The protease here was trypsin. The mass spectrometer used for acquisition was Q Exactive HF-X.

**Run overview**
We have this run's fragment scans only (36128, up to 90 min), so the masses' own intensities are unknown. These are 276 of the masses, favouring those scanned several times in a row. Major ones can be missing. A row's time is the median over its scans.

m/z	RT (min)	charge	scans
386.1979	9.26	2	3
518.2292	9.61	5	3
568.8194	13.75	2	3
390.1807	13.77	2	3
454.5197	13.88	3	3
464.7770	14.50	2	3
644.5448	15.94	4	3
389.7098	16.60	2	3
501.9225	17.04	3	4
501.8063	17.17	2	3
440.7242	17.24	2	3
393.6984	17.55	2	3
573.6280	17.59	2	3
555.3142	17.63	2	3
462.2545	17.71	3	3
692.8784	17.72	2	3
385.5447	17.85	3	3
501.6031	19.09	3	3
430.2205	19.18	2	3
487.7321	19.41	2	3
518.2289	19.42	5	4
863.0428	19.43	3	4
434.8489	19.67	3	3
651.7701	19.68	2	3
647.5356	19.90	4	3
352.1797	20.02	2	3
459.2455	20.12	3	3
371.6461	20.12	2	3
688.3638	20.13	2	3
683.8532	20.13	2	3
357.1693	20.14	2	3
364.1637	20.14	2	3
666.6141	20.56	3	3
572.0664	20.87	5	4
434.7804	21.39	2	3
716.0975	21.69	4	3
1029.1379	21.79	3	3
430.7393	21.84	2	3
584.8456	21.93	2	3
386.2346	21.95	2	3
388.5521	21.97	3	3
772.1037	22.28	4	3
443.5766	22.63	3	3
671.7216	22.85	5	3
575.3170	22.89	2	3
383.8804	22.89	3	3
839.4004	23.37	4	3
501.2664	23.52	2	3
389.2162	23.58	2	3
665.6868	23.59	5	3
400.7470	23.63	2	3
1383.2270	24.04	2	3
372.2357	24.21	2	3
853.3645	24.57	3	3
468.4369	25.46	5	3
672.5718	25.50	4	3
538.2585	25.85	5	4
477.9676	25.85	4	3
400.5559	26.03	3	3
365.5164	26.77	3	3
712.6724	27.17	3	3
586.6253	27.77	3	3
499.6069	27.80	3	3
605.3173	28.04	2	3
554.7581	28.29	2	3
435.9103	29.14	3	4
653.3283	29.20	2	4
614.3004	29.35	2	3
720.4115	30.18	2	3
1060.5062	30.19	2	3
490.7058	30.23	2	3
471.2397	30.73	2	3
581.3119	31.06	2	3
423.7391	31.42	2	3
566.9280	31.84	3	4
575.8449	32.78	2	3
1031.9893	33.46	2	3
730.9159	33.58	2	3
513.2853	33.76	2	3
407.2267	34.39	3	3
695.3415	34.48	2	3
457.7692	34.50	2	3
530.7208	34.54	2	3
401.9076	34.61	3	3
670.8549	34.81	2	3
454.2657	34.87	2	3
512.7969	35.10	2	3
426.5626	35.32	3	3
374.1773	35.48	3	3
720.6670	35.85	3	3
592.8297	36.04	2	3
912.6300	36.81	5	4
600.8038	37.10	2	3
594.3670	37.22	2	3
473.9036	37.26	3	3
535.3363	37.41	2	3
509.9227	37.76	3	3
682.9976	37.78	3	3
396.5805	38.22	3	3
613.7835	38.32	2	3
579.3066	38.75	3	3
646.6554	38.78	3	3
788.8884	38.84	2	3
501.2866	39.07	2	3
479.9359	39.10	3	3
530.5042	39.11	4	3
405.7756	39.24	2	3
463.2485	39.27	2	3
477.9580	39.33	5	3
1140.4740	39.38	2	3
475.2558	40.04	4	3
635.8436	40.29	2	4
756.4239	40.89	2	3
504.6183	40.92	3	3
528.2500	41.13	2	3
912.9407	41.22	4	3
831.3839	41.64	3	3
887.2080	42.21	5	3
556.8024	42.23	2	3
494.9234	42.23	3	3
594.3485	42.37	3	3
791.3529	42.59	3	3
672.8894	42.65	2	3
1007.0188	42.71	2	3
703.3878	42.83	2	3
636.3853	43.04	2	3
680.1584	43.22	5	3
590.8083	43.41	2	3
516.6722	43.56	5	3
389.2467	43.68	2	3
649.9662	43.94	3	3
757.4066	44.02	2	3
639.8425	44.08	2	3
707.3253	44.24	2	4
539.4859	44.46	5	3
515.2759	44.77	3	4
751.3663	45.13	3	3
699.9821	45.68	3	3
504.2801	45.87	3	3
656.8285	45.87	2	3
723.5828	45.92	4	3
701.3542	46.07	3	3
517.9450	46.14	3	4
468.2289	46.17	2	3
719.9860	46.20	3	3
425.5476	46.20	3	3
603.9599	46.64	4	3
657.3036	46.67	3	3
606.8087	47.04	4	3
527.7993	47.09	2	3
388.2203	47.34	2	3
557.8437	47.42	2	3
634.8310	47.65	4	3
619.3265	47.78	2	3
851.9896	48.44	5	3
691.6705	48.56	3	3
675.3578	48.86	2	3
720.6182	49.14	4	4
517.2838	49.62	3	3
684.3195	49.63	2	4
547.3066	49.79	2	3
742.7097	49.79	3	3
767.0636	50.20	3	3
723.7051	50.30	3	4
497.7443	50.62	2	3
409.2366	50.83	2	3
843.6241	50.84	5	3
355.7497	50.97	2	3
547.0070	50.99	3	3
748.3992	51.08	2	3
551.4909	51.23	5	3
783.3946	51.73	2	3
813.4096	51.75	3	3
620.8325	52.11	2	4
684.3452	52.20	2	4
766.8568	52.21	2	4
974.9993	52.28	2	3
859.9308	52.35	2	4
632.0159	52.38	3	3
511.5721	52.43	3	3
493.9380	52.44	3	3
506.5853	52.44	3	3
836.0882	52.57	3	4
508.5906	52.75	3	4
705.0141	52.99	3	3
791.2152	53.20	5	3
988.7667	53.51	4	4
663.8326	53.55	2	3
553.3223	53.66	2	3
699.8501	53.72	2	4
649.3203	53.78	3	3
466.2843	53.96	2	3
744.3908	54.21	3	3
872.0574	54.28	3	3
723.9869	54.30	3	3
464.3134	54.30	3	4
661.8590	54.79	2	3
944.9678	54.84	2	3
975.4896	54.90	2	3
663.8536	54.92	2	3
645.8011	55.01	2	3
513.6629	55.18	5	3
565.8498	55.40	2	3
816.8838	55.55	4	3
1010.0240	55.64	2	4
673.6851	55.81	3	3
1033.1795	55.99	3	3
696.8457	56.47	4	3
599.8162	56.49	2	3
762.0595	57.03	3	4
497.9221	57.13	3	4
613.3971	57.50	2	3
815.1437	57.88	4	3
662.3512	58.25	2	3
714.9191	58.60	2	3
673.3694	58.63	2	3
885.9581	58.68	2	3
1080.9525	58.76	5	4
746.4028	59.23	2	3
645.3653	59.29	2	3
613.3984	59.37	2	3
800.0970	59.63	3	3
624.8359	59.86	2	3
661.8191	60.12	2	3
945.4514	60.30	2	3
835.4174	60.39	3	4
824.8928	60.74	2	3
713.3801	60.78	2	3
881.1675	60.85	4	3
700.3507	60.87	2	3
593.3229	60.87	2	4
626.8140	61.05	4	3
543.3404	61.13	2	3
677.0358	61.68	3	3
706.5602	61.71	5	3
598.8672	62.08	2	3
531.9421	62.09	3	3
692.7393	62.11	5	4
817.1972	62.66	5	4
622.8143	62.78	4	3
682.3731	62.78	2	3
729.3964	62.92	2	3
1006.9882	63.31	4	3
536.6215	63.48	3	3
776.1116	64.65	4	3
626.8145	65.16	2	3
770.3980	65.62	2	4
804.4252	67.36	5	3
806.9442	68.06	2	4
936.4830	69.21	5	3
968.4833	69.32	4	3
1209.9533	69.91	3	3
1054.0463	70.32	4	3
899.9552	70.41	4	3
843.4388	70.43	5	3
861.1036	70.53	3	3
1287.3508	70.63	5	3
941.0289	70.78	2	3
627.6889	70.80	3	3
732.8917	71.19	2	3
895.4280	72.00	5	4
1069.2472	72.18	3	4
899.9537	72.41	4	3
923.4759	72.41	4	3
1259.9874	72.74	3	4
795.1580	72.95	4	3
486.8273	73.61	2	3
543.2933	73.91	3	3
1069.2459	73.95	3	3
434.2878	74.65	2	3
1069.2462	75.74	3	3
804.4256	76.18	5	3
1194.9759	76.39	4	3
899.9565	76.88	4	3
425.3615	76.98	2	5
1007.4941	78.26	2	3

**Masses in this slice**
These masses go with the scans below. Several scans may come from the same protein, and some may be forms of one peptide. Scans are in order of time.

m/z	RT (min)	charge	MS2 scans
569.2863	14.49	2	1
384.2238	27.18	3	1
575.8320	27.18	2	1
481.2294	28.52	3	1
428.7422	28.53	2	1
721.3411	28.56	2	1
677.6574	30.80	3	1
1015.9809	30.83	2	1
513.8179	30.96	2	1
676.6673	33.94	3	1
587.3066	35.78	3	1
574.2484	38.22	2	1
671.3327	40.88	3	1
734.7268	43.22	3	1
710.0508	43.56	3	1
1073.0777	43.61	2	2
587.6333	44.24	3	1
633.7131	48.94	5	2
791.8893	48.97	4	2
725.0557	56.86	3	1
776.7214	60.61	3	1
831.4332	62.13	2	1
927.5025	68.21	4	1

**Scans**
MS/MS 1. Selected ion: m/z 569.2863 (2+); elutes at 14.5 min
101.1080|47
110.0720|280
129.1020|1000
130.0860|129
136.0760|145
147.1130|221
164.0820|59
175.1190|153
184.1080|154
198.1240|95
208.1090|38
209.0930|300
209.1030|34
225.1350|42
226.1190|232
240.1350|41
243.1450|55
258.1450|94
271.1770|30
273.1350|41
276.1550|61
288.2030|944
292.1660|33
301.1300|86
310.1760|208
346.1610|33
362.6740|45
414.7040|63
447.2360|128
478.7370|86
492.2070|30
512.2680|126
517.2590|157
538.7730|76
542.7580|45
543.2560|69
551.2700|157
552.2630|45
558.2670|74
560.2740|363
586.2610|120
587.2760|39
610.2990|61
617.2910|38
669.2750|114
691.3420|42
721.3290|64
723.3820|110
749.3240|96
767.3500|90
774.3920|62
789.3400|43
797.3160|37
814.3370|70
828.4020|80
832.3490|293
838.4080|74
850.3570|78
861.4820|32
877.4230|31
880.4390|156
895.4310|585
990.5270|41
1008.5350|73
What it could be:
1) NKGDLYHYK	near certain
Fragment assignments: 129.10 -> y1-H2O, 895.43 -> y7, 110.07 -> imm(H), 226.12 -> b2-NH3, 147.11 -> y1, 310.18 -> y2, 136.08 -> imm(Y), 130.09 -> y1-NH3, 447.24 -> y3, 512.27 -> y8++, 723.38 -> y5, 828.40 -> b7, 838.41 -> y6, 414.70 -> b7++, 610.30 -> y4, 243.15 -> b2, 101.11 -> imm(K), 691.34 -> b6, 225.14 -> b2-H2O, 292.17 -> y2-H2O, 877.42 -> y7-H2O
Apparently also in the isolation window: KKINDYVEK (2+, m/z 568.82): 276.16 -> y2, 861.48 -> b7, 880.44 -> y7, 990.53 -> b8, 1008.54 -> y8

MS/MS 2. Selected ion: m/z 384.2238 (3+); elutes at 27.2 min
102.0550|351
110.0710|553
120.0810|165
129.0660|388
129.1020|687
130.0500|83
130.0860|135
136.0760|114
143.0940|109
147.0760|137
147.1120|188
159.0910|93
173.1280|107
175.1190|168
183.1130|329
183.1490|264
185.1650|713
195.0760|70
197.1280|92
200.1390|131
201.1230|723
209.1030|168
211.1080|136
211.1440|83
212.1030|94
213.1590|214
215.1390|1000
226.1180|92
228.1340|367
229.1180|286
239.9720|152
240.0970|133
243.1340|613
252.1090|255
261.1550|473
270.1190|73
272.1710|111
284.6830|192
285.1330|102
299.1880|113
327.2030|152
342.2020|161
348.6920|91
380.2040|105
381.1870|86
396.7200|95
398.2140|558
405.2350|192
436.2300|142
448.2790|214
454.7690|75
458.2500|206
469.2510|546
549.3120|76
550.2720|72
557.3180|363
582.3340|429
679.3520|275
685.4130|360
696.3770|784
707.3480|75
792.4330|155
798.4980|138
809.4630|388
What it could be:
1) LEVLNLAHNK	near certain
Fragment assignments: 215.14 -> a2, 696.38 -> y6, 201.12 -> internal-EV-CO, 185.17 -> internal-VL-CO, 129.10 -> y1-H2O, 243.13 -> b2, 398.21 -> y3, 110.07 -> imm(H), 469.25 -> y4, 261.16 -> y2, 582.33 -> y5, 809.46 -> y7, 228.13 -> internal-LN, 102.06 -> imm(E), 229.12 -> internal-EV, 679.35 -> y6-NH3, 252.11 -> internal-HN, 213.16 -> internal-VL, 405.24 -> y7++, 147.11 -> y1, 209.10 -> internal-AH, 342.20 -> b3, 792.43 -> y7-NH3, 327.20 -> internal-VLN, 436.23 -> internal-NLAH, 211.11 -> internal-EV-H2O, 130.09 -> y1-NH3, 200.14 -> internal-LN-CO, 380.20 -> y3-H2O, 396.72 -> y7-NH3++, 348.69 -> y6++, 381.19 -> y3-NH3, 454.77 -> y8++

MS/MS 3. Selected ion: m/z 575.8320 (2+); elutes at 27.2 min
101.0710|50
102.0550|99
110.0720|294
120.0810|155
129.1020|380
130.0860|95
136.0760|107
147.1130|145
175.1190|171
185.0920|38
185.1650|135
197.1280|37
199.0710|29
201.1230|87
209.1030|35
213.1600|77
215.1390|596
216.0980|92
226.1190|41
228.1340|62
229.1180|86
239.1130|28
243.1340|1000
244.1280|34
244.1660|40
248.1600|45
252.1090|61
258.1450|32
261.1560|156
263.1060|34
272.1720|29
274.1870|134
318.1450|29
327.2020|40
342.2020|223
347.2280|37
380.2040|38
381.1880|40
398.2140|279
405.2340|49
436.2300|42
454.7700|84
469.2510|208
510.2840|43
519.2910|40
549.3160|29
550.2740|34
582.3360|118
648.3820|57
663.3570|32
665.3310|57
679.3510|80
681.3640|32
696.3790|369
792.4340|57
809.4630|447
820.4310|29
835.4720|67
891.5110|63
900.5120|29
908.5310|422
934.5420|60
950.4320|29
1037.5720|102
Same neutral mass as scan 2, in a different charge state and at about the same time. Shared peaks include scan 2's y2, y3, y4, y5, y6, y7, y7++ and y8++.
What it could be:
1) LEVLNLAHNK	near certain
Fragment assignments: 243.13 -> b2, 215.14 -> a2, 809.46 -> y7, 908.53 -> y8, 129.10 -> y1-H2O, 696.38 -> y6, 110.07 -> imm(H), 398.21 -> y3, 342.20 -> b3, 469.25 -> y4, 261.16 -> y2, 147.11 -> y1, 185.17 -> internal-VL-CO, 582.34 -> y5, 1037.57 -> y9, 102.06 -> imm(E), 130.09 -> y1-NH3, 201.12 -> internal-EV-CO, 229.12 -> internal-EV, 454.77 -> y8++, 679.35 -> y6-NH3, 213.16 -> internal-VL, 891.51 -> y8-NH3, 228.13 -> internal-LN, 252.11 -> internal-HN, 792.43 -> y7-NH3, 405.23 -> y7++, 510.28 -> y9-H2O++, 436.23 -> internal-NLAH, 327.20 -> internal-VLN, 519.29 -> y9++, 381.19 -> y3-NH3, 380.20 -> y3-H2O, 209.10 -> internal-AH, 244.13 -> y2-NH3

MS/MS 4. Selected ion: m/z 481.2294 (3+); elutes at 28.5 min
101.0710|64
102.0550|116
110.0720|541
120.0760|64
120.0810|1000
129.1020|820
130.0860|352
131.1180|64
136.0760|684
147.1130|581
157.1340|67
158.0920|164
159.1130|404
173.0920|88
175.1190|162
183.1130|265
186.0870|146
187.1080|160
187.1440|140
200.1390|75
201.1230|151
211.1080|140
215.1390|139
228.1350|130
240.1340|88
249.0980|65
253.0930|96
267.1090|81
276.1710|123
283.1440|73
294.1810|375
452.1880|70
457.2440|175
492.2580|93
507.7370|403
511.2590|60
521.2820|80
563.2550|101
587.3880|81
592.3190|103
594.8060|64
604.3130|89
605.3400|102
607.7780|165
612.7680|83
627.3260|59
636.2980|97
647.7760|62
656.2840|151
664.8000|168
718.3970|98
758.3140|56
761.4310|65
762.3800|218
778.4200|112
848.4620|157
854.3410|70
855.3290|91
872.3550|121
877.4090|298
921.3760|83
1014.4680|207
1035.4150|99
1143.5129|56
What it could be:
1) LNAEHDGTFYFK	near certain
Fragment assignments: 120.08 -> imm(F), 129.10 -> y1-H2O, 136.08 -> imm(Y), 147.11 -> y1, 110.07 -> imm(H), 507.74 -> y8++, 294.18 -> y2, 130.09 -> y1-NH3, 877.41 -> y7, 762.38 -> y6, 1014.47 -> y8, 457.24 -> y3, 664.80 -> y11++, 607.78 -> y10++, 158.09 -> internal-NA-CO, 656.28 -> y11-NH3++, 186.09 -> internal-NA, 211.11 -> b2-NH3, 228.14 -> b2, 276.17 -> y2-H2O, 102.06 -> imm(E), 563.26 -> y9-H2O++, 253.09 -> internal-HD, 604.31 -> y4, 267.11 -> internal-EH, 200.14 -> a2, 452.19 -> internal-NAEH, 249.10 -> internal-EH-H2O, 1143.51 -> y9

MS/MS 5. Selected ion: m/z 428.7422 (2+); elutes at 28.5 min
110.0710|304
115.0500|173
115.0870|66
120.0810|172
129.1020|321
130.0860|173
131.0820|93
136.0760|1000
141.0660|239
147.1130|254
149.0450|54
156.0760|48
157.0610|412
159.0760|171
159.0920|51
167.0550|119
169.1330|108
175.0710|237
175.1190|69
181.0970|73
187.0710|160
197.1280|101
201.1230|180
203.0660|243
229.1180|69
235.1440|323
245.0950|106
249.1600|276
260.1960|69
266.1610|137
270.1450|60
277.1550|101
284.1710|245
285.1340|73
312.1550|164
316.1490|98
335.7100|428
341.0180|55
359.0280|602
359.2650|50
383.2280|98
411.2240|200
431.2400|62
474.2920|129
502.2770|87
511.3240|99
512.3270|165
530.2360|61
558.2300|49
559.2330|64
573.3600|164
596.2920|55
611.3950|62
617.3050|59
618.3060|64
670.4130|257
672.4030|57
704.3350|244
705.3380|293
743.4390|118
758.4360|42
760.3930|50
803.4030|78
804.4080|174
What it could be:
1) ADPVDVLK	near certain
Fragment assignments: 335.71 -> y6++, 129.10 -> y1-H2O, 670.41 -> y6, 147.11 -> y1, 130.09 -> y1-NH3, 159.08 -> a2, 573.36 -> y5, 187.07 -> b2, 474.29 -> y4, 260.20 -> y2, 359.27 -> y3

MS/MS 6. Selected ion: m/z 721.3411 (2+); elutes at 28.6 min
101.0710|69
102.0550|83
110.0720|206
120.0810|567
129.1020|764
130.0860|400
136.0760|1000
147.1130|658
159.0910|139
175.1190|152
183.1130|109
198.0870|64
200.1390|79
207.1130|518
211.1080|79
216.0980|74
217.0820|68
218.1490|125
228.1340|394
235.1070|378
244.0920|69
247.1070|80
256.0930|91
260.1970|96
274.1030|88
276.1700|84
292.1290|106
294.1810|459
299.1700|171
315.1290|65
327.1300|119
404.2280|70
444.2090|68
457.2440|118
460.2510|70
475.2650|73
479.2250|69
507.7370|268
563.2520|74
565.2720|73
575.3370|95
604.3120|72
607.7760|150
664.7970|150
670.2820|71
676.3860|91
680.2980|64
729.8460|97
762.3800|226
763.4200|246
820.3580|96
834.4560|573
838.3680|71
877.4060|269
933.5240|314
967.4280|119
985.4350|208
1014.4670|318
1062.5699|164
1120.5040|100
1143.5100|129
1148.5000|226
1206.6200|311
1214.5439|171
Same neutral mass as scan 4, at another charge and at about the same time. Shared peaks include scan 4's y4, y6, y7, y8, y8++, y9, y10++ and y11++.
What it could be:
1) LNAEHDGTFYFK	near certain
Fragment assignments: 136.08 -> imm(Y), 129.10 -> y1-H2O, 147.11 -> y1, 120.08 -> imm(F), 294.18 -> y2, 130.09 -> y1-NH3, 228.13 -> b2, 1014.47 -> y8, 877.41 -> y7, 507.74 -> y8++, 762.38 -> y6, 1148.50 -> b10, 985.44 -> b9, 110.07 -> imm(H), 299.17 -> b3, 1214.54 -> y10, 607.78 -> y10++, 664.80 -> y11++, 1143.51 -> y9, 967.43 -> b9-H2O, 457.24 -> y3, 1120.50 -> a10, 820.36 -> b8-H2O, 256.09 -> internal-DGT-H2O, 274.10 -> internal-DGT, 276.17 -> y2-H2O, 102.06 -> imm(E), 200.14 -> a2, 211.11 -> b2-NH3, 563.25 -> y9-H2O++, 565.27 -> b5, 604.31 -> y4, 838.37 -> b8, 315.13 -> internal-NAE, 680.30 -> b6

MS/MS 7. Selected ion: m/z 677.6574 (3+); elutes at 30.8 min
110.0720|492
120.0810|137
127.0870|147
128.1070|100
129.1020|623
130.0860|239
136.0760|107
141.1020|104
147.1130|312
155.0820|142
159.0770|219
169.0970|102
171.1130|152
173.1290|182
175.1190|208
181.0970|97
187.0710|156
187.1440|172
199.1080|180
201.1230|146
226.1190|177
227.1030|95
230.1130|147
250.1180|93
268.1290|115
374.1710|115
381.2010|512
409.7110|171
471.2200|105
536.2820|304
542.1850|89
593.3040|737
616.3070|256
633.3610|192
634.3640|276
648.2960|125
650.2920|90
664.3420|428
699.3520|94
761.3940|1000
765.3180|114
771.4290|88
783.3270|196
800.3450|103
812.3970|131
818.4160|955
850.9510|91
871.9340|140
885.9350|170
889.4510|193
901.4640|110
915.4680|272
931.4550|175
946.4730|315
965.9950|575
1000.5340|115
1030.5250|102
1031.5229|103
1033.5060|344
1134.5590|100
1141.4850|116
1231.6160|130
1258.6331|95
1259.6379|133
What it could be:
1) DASNNGIGAPTSGAGPAGPYTR	near certain
Fragment assignments: 761.39 -> y7, 818.42 -> y8, 593.30 -> y5, 381.20 -> y7++, 664.34 -> y6, 1033.51 -> y11, 946.47 -> y10, 536.28 -> y4, 616.31 -> y13++, 159.08 -> a2, 175.12 -> y1, 783.33 -> b9-NH3, 889.45 -> y9, 199.11 -> internal-PT, 226.12 -> internal-GAP, 409.71 -> y8++, 187.07 -> b2, 171.11 -> internal-GI, 127.09 -> internal-GP-CO, 155.08 -> internal-GP, 1231.62 -> y13, 136.08 -> imm(Y), 471.22 -> internal-PTSGAG, 141.10 -> internal-AP-CO, 169.10 -> internal-AP, 1134.56 -> y12, 181.10 -> internal-PT-H2O, 542.19 -> b6-NH3

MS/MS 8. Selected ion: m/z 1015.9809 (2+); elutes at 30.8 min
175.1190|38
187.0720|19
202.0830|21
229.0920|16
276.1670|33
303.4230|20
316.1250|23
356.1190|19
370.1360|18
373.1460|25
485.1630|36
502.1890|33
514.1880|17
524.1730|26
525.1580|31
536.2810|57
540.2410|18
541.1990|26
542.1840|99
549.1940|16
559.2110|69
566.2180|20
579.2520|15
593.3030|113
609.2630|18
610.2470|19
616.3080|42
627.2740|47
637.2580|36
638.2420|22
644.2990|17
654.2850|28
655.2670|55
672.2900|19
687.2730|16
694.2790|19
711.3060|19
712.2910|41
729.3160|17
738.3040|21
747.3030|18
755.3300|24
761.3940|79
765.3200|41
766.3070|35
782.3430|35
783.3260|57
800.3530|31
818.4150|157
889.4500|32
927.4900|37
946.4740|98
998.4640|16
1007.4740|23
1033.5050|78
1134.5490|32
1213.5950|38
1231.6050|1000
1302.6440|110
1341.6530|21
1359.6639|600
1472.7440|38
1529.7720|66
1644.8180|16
Same neutral mass as scan 7, at another charge and at about the same time. Recurring here: that scan's y7, y8, y9, y10, y11, y12, y13 and y13++.
What it could be:
1) DASNNGIGAPTSGAGPAGPYTR	near certain
Fragment assignments: 1231.61 -> y13, 1359.66 -> y15, 818.42 -> y8, 593.30 -> y5, 1302.64 -> y14, 542.18 -> b6-NH3, 946.47 -> y10, 761.39 -> y7, 1033.51 -> y11, 559.21 -> b6, 1529.77 -> y17, 783.33 -> b9-NH3, 536.28 -> y4, 655.27 -> b7-NH3, 616.31 -> y13++, 712.29 -> b8-NH3, 175.12 -> y1, 1213.60 -> y13-H2O, 1472.74 -> y16, 485.16 -> b5-NH3, 782.34 -> b9-H2O, 276.17 -> y2, 502.19 -> b5, 889.45 -> y9, 1134.55 -> y12, 800.35 -> b9, 654.29 -> b7-H2O, 541.20 -> b6-H2O, 373.15 -> internal-SNNG, 1007.47 -> prec-NH3++, 316.13 -> internal-SNN, 202.08 -> internal-SN, 1341.65 -> y15-H2O, 672.29 -> b7, 711.31 -> b8-H2O, 187.07 -> b2, 370.14 -> b4-H2O, 729.32 -> b8, 644.30 -> a7, 229.09 -> internal-NN

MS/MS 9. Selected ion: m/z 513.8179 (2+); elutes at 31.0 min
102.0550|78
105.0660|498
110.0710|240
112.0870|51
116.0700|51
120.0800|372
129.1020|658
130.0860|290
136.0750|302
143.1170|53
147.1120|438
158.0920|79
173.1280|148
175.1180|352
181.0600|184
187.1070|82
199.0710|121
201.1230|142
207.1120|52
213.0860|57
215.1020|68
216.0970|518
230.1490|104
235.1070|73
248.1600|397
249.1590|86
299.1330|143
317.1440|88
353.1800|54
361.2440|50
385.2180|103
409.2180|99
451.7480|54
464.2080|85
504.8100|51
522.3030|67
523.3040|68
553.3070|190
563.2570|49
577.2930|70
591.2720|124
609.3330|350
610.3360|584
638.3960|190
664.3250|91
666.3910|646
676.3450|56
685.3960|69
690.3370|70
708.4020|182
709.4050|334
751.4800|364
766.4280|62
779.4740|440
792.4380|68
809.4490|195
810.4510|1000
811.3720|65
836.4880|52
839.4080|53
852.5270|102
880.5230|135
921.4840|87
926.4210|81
What it could be:
1) LS[+27.9949]RPAIITK	long shot
2) [+27.9949]-LSRPAIITK	long shot
Too few site-determining ions to place the modification firmly.
Fragment assignments (first sequence): 129.10 -> y1-H2O, 666.39 -> b6, 779.47 -> b7, 147.11 -> y1, 248.16 -> y2, 751.48 -> a7, 130.09 -> y1-NH3, 638.40 -> a6, 553.31 -> b5, 201.12 -> a2, 880.52 -> b8, 230.15 -> y2-H2O, 385.22 -> b3, 852.53 -> a8, 504.81 -> prec-H2O++, 112.09 -> imm(R-NH3), 361.24 -> y3

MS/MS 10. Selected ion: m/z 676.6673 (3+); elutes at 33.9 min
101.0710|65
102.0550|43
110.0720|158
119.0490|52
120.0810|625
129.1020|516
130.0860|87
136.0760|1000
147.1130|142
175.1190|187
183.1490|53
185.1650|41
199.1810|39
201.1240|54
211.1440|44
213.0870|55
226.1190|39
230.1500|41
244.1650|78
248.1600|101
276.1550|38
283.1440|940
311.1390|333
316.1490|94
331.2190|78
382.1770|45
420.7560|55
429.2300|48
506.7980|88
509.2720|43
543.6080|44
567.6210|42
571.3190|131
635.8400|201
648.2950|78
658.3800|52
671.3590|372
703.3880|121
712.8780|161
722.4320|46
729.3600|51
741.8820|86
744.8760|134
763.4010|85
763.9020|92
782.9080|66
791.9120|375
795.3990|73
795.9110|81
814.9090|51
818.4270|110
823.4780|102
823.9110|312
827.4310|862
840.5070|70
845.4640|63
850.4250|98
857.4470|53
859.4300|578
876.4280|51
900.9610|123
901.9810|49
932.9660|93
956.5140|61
What it could be:
1) YFAGTM[+15.9949]AEETAPAVLERR	near certain
Fragment assignments: 136.08 -> imm(Y), 283.14 -> a2, 827.43 -> y16-CH4SO++, 120.08 -> imm(F), 859.43 -> y16++, 791.91 -> y15-CH4SO++, 671.36 -> y12++, 311.14 -> b2, 823.91 -> y15++, 635.84 -> y11++, 175.12 -> y1, 712.88 -> y13-CH4SO++, 744.88 -> y13++, 571.32 -> y10++, 900.96 -> y17-CH4SO++, 823.48 -> y7-NH3, 850.43 -> y16-H2O++, 932.97 -> y17++, 763.90 -> y14-CH4SO++ iso1, 506.80 -> y9++, 763.40 -> y14-CH4SO++, 331.22 -> y2, 795.40 -> y14++, 840.51 -> y7, 420.76 -> y7++, 814.91 -> y15-H2O++, 382.18 -> b3, 102.06 -> imm(E)

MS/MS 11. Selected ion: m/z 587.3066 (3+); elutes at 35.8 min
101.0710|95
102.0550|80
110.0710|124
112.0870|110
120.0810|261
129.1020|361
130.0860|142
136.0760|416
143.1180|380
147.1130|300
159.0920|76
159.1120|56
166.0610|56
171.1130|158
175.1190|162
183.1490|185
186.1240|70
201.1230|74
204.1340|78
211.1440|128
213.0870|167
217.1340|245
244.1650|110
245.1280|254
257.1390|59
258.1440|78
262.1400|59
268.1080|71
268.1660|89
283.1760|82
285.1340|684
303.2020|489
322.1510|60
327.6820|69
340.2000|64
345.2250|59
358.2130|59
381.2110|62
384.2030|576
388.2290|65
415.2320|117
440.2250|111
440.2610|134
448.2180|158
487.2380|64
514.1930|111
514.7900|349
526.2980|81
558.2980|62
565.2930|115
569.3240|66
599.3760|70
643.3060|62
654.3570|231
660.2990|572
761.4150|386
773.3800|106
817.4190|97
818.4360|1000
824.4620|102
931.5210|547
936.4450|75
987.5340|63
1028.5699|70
What it could be:
1) AVPK[+57.0215]GSVQYLPDWDK	likely
Fragment assignments: 660.30 -> y5, 136.08 -> imm(Y), 143.12 -> a2, 129.10 -> y1-H2O, 147.11 -> y1, 654.36 -> internal-PK[+57.0215]GSVQ, 448.22 -> y3, 171.11 -> b2, 130.09 -> y1-NH3, 514.19 -> internal-PDWD, 773.38 -> y6, 824.46 -> b8, 101.07 -> imm(Q), 268.17 -> b3, 526.30 -> internal-PK[+57.0215]GSV, 159.09 -> imm(W), 936.45 -> y7, 340.20 -> internal-PK[+57.0215]G, 987.53 -> b9, 262.14 -> y2

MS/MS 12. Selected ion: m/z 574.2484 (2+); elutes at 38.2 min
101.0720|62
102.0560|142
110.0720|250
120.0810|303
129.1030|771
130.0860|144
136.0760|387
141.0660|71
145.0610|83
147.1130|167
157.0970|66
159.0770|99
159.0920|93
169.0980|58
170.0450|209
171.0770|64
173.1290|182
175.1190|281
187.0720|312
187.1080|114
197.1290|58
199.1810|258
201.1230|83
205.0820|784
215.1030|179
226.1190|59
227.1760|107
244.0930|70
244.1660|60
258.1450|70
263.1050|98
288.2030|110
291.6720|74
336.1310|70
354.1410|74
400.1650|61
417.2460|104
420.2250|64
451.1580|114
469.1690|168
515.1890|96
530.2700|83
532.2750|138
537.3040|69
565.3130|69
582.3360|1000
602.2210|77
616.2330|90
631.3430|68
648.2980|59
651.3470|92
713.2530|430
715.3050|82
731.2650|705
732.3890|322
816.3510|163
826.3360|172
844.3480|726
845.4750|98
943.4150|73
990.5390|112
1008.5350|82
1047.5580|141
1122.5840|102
What it could be:
1) ESHDFDLVDA	near certain
Fragment assignments: 205.08 -> y2, 844.35 -> b7, 731.27 -> b6, 713.25 -> b6-H2O, 187.07 -> y2-H2O, 120.08 -> imm(F), 110.07 -> imm(H), 826.34 -> b7-H2O, 469.17 -> b4, 816.35 -> a7, 102.06 -> a1, 451.16 -> b4-H2O, 515.19 -> internal-HDFD, 616.23 -> b5, 354.14 -> b3, 943.42 -> b8, 336.13 -> b3-H2O, 400.17 -> internal-HDF

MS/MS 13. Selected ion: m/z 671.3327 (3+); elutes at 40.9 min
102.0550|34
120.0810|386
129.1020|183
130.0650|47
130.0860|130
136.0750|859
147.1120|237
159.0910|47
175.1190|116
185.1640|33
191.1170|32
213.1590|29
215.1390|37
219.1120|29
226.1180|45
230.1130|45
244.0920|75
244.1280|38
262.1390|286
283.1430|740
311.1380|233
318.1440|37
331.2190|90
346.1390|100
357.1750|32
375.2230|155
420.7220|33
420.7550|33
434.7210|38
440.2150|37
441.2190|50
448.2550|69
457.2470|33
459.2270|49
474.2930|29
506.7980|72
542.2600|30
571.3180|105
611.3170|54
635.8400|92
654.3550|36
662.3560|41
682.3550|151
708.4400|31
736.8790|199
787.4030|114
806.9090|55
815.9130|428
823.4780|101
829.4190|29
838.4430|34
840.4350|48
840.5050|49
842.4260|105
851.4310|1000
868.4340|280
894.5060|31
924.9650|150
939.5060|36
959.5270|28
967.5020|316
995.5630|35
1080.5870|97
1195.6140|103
Relative to scan 10, the neutral mass is about 16.00 Da lighter. Shared peaks include scan 10's b2, y1, y2, y7, y7++, y9++, y10++ and y11++. Shifted by that mass, divided by the ion's charge: that scan's y13++ to 736.88, y14++ to 787.40, y15++ to 815.91, y16++ to 851.43, y17++ to 924.97.
What it could be:
1) YFAGTMAEETAPAVLERR	near certain
Fragment assignments: 851.43 -> y16++, 136.08 -> imm(Y), 283.14 -> a2, 815.91 -> y15++, 120.08 -> imm(F), 311.14 -> b2, 736.88 -> y13++, 924.97 -> y17++, 175.12 -> y1, 787.40 -> y14++, 571.32 -> y10++, 842.43 -> y16-H2O++, 823.48 -> y7-NH3, 635.84 -> y11++, 331.22 -> y2, 506.80 -> y9++, 806.91 -> y15-H2O++, 840.51 -> y7, 230.11 -> internal-AGT, 662.36 -> y12-H2O++, 995.56 -> y9-NH3, 102.06 -> imm(E), 420.76 -> y7++, 185.16 -> internal-VL-CO, 191.12 -> internal-FA-CO, 894.51 -> y8-NH3, 213.16 -> internal-VL, 219.11 -> internal-FA

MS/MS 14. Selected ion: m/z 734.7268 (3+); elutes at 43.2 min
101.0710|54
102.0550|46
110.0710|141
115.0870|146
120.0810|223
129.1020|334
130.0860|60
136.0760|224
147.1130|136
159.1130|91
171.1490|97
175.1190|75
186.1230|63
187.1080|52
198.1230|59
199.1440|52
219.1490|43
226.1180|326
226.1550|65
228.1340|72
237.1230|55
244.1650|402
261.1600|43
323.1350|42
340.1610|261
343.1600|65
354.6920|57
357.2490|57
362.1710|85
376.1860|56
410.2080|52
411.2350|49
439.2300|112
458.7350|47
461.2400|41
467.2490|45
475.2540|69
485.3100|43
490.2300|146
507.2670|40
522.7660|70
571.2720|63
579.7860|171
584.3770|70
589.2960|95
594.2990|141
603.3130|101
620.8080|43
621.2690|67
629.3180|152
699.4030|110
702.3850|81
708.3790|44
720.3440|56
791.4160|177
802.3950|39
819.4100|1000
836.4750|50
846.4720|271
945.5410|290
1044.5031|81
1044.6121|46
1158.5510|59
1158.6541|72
What it could be:
1) VVNH[+57.0215]SPQPQNVVFDVQIPK	likely
Fragment assignments: 819.41 -> b7, 244.17 -> y2, 129.10 -> y1-H2O, 226.12 -> internal-PQ, 945.54 -> y8, 846.47 -> y7, 340.16 -> internal-PQN, 120.08 -> imm(F), 791.42 -> a7, 579.79 -> b10++, 629.32 -> b11++, 490.23 -> internal-FDVQ, 594.30 -> b5, 110.07 -> imm(H), 147.11 -> y1, 439.23 -> internal-PQNV, 699.40 -> y6, 171.15 -> a2, 362.17 -> internal-VFD, 228.13 -> internal-VQ, 1158.65 -> y10, 522.77 -> b9++, 584.38 -> y5, 343.16 -> internal-DVQ, 226.16 -> y2-H2O, 571.27 -> b10-NH3++, 130.09 -> y1-NH3, 198.12 -> internal-PQ-CO, 357.25 -> y3, 101.07 -> imm(Q), 199.14 -> b2, 410.21 -> b7++, 458.74 -> b8++, 1044.61 -> y9, 485.31 -> y4, 620.81 -> b11-NH3++, 461.24 -> internal-VVFD, 507.27 -> b4

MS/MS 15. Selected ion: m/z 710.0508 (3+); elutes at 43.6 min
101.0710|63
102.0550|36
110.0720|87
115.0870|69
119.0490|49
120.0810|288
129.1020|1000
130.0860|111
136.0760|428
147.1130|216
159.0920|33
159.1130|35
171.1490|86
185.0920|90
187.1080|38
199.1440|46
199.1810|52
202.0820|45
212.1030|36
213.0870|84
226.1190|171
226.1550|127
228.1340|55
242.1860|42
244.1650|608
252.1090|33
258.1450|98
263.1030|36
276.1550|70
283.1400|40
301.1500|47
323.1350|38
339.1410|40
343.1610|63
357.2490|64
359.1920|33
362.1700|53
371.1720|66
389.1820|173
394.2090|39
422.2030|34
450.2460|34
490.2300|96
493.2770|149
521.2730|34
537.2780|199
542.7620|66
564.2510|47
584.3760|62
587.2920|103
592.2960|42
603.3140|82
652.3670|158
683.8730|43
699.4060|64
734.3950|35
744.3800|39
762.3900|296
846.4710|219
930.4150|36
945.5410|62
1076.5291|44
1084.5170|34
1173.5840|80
What it could be:
1) VVNHSPQPQN[-17.0265]VVFDVQIPK	long shot
2) VVNHSPQPQ[-17.0265]NVVFDVQIPK	long shot
Too few site-determining ions to place the modification firmly.
Fragment assignments (first sequence): 129.10 -> y1-H2O, 244.17 -> y2, 762.39 -> b7, 120.08 -> imm(F), 846.47 -> y7, 147.11 -> y1, 537.28 -> b5, 226.16 -> y2-H2O, 130.09 -> y1-NH3, 490.23 -> internal-FDVQ, 110.07 -> imm(H), 171.15 -> a2, 542.76 -> b10++, 699.41 -> y6, 357.25 -> y3, 343.16 -> internal-DVQ, 101.07 -> imm(Q), 584.38 -> y5, 945.54 -> y8, 362.17 -> internal-VFD, 199.14 -> b2, 683.87 -> y12++, 592.30 -> b11++, 339.14 -> internal-NHS, 744.38 -> b7-H2O, 323.14 -> internal-PQN[-17.0265], 734.40 -> a7, 521.27 -> internal-PQN[-17.0265]VV, 450.25 -> b4, 422.20 -> internal-PQN[-17.0265]V, 1084.52 -> b10

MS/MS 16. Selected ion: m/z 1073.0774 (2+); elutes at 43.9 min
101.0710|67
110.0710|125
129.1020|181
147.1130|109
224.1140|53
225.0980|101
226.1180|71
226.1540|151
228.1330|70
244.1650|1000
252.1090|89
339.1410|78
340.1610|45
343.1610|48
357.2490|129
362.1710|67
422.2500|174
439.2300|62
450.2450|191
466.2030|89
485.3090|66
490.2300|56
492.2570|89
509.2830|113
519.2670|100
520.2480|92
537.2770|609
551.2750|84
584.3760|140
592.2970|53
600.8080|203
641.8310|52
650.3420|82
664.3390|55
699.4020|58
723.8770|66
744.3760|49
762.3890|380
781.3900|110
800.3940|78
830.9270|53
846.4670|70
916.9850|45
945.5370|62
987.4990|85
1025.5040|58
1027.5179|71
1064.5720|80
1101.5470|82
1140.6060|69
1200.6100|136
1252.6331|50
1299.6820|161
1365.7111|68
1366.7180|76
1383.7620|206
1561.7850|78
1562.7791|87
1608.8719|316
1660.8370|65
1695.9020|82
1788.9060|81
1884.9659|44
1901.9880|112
What it could be:
1) VVNHSPQPQNVVFDVQIPK	near certain
Fragment assignments: 244.17 -> y2, 537.28 -> b5, 762.39 -> b7, 1608.87 -> y14, 1383.76 -> y12, 600.81 -> b11++, 450.25 -> b4, 129.10 -> y1-H2O, 422.25 -> a4, 1299.68 -> b12, 226.15 -> y2-H2O, 584.38 -> y5, 1200.61 -> b11, 357.25 -> y3, 110.07 -> imm(H), 509.28 -> a5, 1901.99 -> b17, 781.39 -> b14++, 147.11 -> y1, 225.10 -> internal-HS, 519.27 -> b5-H2O, 520.25 -> b5-NH3, 252.11 -> internal-NH, 1562.78 -> b14 iso1, 987.50 -> b9, 551.28 -> b10++, 1695.90 -> y15, 650.34 -> b12++, 1101.55 -> b10, 1788.91 -> b16, 339.14 -> internal-NHS, 1561.79 -> b14, 226.12 -> internal-PQ, 228.13 -> internal-VQ, 846.47 -> y7, 362.17 -> internal-VFD, 101.07 -> imm(Q), 485.31 -> y4, 723.88 -> b13++, 1660.84 -> b15, 439.23 -> internal-PQNV, 945.54 -> y8, 699.40 -> y6, 490.23 -> internal-FDVQ, 664.34 -> internal-PQPQNV, 224.11 -> internal-NH-CO, 830.93 -> b15++, 592.30 -> b11-NH3++, 641.83 -> b12-NH3++, 744.38 -> b7-H2O, 343.16 -> internal-DVQ, 916.99 -> y16++, 340.16 -> internal-PQN, 1884.97 -> b17-NH3

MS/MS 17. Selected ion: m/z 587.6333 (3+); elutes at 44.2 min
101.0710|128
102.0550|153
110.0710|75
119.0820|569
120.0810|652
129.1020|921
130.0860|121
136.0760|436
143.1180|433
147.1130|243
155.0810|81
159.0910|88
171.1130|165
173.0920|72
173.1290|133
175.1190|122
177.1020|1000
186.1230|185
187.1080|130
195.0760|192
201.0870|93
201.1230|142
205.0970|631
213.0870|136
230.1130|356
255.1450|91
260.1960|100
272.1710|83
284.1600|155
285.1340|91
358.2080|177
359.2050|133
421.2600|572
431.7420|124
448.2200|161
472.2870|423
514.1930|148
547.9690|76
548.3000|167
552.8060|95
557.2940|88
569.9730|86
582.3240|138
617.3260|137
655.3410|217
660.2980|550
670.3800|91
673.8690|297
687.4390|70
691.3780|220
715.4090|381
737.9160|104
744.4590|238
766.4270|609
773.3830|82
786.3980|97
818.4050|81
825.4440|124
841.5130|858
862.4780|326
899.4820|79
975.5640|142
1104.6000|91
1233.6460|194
What it could be:
1) AVPK[+58.0055]GSVQYLPDWDK	long shot
Fragment assignments: 129.10 -> y1-H2O, 660.30 -> y5, 136.08 -> imm(Y), 143.12 -> a2, 147.11 -> y1, 171.11 -> b2, 448.22 -> y3, 101.07 -> imm(Q), 825.44 -> b8, 130.09 -> y1-NH3, 159.09 -> imm(W), 773.38 -> y6

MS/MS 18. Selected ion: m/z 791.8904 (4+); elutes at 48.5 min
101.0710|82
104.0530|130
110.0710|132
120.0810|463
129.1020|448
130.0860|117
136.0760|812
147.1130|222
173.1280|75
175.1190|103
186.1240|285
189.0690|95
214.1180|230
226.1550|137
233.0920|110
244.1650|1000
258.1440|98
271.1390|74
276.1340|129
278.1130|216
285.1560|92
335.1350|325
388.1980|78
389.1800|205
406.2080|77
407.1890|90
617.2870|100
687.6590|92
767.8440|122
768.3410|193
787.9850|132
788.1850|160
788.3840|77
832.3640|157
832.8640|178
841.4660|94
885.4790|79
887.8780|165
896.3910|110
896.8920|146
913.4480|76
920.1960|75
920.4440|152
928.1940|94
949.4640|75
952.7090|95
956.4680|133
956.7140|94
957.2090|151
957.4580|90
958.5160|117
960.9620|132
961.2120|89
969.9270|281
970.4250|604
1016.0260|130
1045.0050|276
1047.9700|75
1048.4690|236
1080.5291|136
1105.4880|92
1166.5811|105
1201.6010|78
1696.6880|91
What it could be:
1) MGIQDAFADNADFSGLTKDN[+0.9840]GLKVSNVAHK	long shot
2) MGIQDAFADNADFSGLTKDNGLKVSN[+0.9840]VAHK	long shot
Too few site-determining ions to place the modification firmly.
Fragment assignments (first sequence): 120.08 -> imm(F), 129.10 -> y1-H2O, 147.11 -> y1, 110.07 -> imm(H), 1016.03 -> y19++, 104.05 -> imm(M), 958.52 -> y18++, 130.09 -> y1-NH3, 189.07 -> b2, 841.47 -> y16++, 101.07 -> imm(Q), 1201.60 -> y23++

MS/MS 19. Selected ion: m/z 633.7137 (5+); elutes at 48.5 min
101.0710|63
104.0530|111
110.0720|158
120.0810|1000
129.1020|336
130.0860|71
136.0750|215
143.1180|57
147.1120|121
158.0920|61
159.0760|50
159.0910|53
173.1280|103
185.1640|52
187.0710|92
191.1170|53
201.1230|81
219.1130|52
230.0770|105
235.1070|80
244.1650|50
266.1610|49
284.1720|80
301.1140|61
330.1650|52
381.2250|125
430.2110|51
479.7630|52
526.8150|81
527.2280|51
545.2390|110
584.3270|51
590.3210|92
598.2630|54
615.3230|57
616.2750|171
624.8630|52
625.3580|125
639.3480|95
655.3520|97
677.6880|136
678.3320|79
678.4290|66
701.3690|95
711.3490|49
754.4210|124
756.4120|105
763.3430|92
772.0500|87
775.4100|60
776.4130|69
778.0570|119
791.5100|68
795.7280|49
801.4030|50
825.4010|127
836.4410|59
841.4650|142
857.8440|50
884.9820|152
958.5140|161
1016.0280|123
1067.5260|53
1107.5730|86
What it could be:
1) MGIQDAFADNADFSGLTKDN[+0.9840]GLKVSNVAHK	very likely
Fragment assignments: 120.08 -> imm(F), 129.10 -> y1-H2O, 616.28 -> b6, 958.51 -> y18++, 110.07 -> imm(H), 884.98 -> y17++, 841.47 -> y16++, 677.69 -> y19+++, 754.42 -> y7, 1016.03 -> y19++, 147.11 -> y1, 104.05 -> imm(M), 545.24 -> b5, 230.08 -> internal-DN, 756.41 -> y14++, 655.35 -> y6, 639.35 -> y18+++, 701.37 -> y20+++, 590.32 -> y17+++, 763.34 -> b7, 187.07 -> internal-DA, 526.82 -> y10++, 284.17 -> y2, 235.11 -> internal-FS, 130.09 -> y1-NH3, 101.07 -> imm(Q), 301.11 -> internal-ADN, 598.26 -> b6-H2O, 191.12 -> internal-AF-CO, 219.11 -> internal-AF, 430.21 -> b4, 527.23 -> b5-H2O, 584.33 -> y11++, 159.08 -> internal-DA-CO, 801.40 -> y23+++, 266.16 -> y2-H2O

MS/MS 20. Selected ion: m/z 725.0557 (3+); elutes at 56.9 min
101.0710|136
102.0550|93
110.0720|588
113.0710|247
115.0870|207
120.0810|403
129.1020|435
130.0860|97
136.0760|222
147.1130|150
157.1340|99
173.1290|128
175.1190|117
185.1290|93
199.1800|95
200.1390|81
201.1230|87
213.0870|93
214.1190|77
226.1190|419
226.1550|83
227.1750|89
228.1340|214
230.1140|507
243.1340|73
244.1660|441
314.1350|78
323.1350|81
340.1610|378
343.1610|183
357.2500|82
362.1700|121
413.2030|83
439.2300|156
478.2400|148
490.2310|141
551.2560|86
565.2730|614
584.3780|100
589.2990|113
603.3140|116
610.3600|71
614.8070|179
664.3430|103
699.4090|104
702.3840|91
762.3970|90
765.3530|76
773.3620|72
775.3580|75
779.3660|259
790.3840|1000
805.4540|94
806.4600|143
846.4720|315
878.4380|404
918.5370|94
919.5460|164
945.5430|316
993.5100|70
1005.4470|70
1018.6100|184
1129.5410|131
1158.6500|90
Relative to scan 16, this peptide measures about 28.01 Da heavier. Recurring here: scan 16's y1, y2, y3, y5, y6, y7 and y8. Moved by the same mass, divided by the ion's charge: scan 16's b4 to 478.24, b5 to 565.27, b7 to 790.38, b10 to 1129.54, b11++ to 614.81.
What it could be:
1) [+27.9949]-VVNHSPQPQNVVFDVQIPK	very likely
Fragment assignments: 790.38 -> b7, 565.27 -> b5, 110.07 -> imm(H), 244.17 -> y2, 129.10 -> y1-H2O, 226.12 -> internal-PQ, 120.08 -> imm(F), 340.16 -> internal-PQN, 945.54 -> y8, 846.47 -> y7, 228.13 -> internal-VQ, 343.16 -> internal-DVQ, 614.81 -> b11++, 439.23 -> internal-PQNV, 147.11 -> y1, 478.24 -> b4, 490.23 -> internal-FDVQ, 101.07 -> imm(Q), 1129.54 -> b10, 362.17 -> internal-VFD, 699.41 -> y6, 664.34 -> b12++, 584.38 -> y5, 130.09 -> y1-NH3, 1158.65 -> y10, 226.16 -> y2-H2O, 357.25 -> y3, 200.14 -> internal-VQ-CO, 214.12 -> internal-VN, 773.36 -> b7-NH3

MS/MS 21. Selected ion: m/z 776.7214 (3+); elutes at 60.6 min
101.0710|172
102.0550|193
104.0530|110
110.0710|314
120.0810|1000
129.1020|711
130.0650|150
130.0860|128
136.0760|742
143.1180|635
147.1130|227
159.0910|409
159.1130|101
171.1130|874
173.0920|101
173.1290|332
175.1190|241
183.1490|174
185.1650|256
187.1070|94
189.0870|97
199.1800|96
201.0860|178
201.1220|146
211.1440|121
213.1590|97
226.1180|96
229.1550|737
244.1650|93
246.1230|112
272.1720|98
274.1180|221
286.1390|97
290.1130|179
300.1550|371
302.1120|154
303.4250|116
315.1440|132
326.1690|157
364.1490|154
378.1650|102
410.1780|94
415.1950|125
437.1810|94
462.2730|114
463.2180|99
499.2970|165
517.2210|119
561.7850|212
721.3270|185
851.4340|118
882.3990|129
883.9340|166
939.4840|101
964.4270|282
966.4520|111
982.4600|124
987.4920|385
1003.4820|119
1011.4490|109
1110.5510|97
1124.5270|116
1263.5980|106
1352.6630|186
What it could be:
1) VAEYVDWILEKTQDSHGQPL	very likely
Fragment assignments: 171.11 -> b2, 136.08 -> imm(Y), 229.16 -> y2, 143.12 -> a2, 159.09 -> imm(W), 300.16 -> b3, 110.07 -> imm(H), 102.06 -> imm(E), 1352.66 -> y12, 101.07 -> imm(Q), 883.93 -> y15++, 364.15 -> internal-AEY, 415.20 -> internal-DWI, 982.46 -> y9, 211.14 -> y2-H2O, 378.17 -> internal-YVD, 463.22 -> b4, 1110.55 -> y10, 410.18 -> internal-SHGQ

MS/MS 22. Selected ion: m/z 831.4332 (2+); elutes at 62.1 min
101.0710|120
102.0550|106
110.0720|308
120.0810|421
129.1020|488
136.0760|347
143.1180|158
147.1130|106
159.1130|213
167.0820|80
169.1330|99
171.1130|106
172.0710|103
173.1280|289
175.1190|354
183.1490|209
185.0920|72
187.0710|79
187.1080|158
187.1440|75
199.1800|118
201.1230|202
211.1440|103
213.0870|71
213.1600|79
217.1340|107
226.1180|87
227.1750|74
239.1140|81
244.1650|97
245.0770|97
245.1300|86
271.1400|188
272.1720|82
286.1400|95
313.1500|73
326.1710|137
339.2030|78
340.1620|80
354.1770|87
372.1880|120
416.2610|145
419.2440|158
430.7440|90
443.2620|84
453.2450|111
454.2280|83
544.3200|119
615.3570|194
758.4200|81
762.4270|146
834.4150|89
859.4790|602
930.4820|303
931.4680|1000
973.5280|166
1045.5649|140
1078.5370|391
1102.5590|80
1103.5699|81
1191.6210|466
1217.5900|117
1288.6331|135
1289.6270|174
What it could be:
1) SINGVLFPGGSVN[+0.9840]LMR	very likely
Fragment assignments: 931.47 -> y9, 1191.62 -> y11, 120.08 -> imm(F), 1078.54 -> y10, 175.12 -> y1, 173.13 -> a2, 201.12 -> b2, 271.14 -> internal-NGV, 419.24 -> y3, 372.19 -> b4, 453.25 -> b5-H2O, 834.42 -> y8, 354.18 -> b4-H2O, 454.23 -> b5-NH3

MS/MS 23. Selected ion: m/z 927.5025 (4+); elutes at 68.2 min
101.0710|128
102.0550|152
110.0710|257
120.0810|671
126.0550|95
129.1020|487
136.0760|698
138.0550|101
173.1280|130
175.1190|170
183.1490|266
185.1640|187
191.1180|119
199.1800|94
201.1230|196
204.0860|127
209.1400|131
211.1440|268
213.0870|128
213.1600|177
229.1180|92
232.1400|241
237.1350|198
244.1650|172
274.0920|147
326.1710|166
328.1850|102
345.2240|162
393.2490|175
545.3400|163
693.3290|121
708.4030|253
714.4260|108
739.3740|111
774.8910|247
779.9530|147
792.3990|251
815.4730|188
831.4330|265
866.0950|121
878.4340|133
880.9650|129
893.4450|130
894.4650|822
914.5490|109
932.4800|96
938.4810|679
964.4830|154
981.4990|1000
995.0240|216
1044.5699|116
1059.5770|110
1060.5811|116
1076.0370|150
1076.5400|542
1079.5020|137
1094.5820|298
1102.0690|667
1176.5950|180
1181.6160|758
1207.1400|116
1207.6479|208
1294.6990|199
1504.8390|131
What it could be:
1) HVGDLGNVTADKNGVAIVDIVDPLISLSGEYSIIGR	near certain
Fragment assignments: 981.50 -> y9, 894.47 -> y8, 1181.62 -> y11, 136.08 -> imm(Y), 938.48 -> b19++, 1102.07 -> b22++, 1094.58 -> y10, 211.14 -> internal-PL, 183.15 -> internal-PL-CO, 831.43 -> b17++, 110.07 -> imm(H), 708.40 -> y6, 792.40 -> b8, 774.89 -> b16++, 232.14 -> y2, 995.02 -> b20++, 1207.65 -> b24++ iso1, 1294.70 -> y12, 237.14 -> b2, 201.12 -> internal-VT, 185.16 -> internal-IV-CO, 213.16 -> internal-IV, 175.12 -> y1, 326.17 -> internal-DPL, 545.34 -> y5, 345.22 -> y3, 964.48 -> b10, 102.06 -> imm(E), 1079.50 -> b11, 1504.84 -> y14, 209.14 -> a2, 173.13 -> internal-VT-CO, 893.45 -> b9, 880.97 -> b18++, 213.09 -> internal-DP, 693.33 -> b7, 1207.14 -> b24++, 739.37 -> b15++, 328.19 -> internal-IVD, 229.12 -> internal-DL

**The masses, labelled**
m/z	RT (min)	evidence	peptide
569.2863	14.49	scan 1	NKGDLYHYK
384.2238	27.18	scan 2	LEVLNLAHNK
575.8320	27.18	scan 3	LEVLNLAHNK
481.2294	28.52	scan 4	LNAEHDGTFYFK
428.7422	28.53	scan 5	ADPVDVLK
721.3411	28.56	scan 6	LNAEHDGTFYFK
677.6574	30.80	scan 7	DASNNGIGAPTSGAGPAGPYTR
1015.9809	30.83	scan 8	DASNNGIGAPTSGAGPAGPYTR
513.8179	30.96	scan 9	LS[+27.9949]RPAIITK (only a guess)
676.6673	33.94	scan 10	YFAGTM[+15.9949]AEETAPAVLERR
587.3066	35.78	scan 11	AVPK[+57.0215]GSVQYLPDWDK (uncertain)
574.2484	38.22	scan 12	ESHDFDLVDA
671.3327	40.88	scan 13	YFAGTMAEETAPAVLERR
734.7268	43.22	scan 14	VVNH[+57.0215]SPQPQNVVFDVQIPK (uncertain)
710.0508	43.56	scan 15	VVNHSPQPQN[-17.0265]VVFDVQIPK (only a guess)
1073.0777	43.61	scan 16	VVNHSPQPQNVVFDVQIPK
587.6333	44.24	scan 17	AVPK[+58.0055]GSVQYLPDWDK (only a guess)
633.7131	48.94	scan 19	MGIQDAFADNADFSGLTKDN[+0.9840]GLKVSNVAHK
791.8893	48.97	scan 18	MGIQDAFADNADFSGLTKDN[+0.9840]GLKVSNVAHK (only a guess)
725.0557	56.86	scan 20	[+27.9949]-VVNHSPQPQNVVFDVQIPK
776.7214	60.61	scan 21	VAEYVDWILEKTQDSHGQPL
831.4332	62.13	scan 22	SINGVLFPGGSVN[+0.9840]LMR
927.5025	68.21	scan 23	HVGDLGNVTADKNGVAIVDIVDPLISLSGEYSIIGR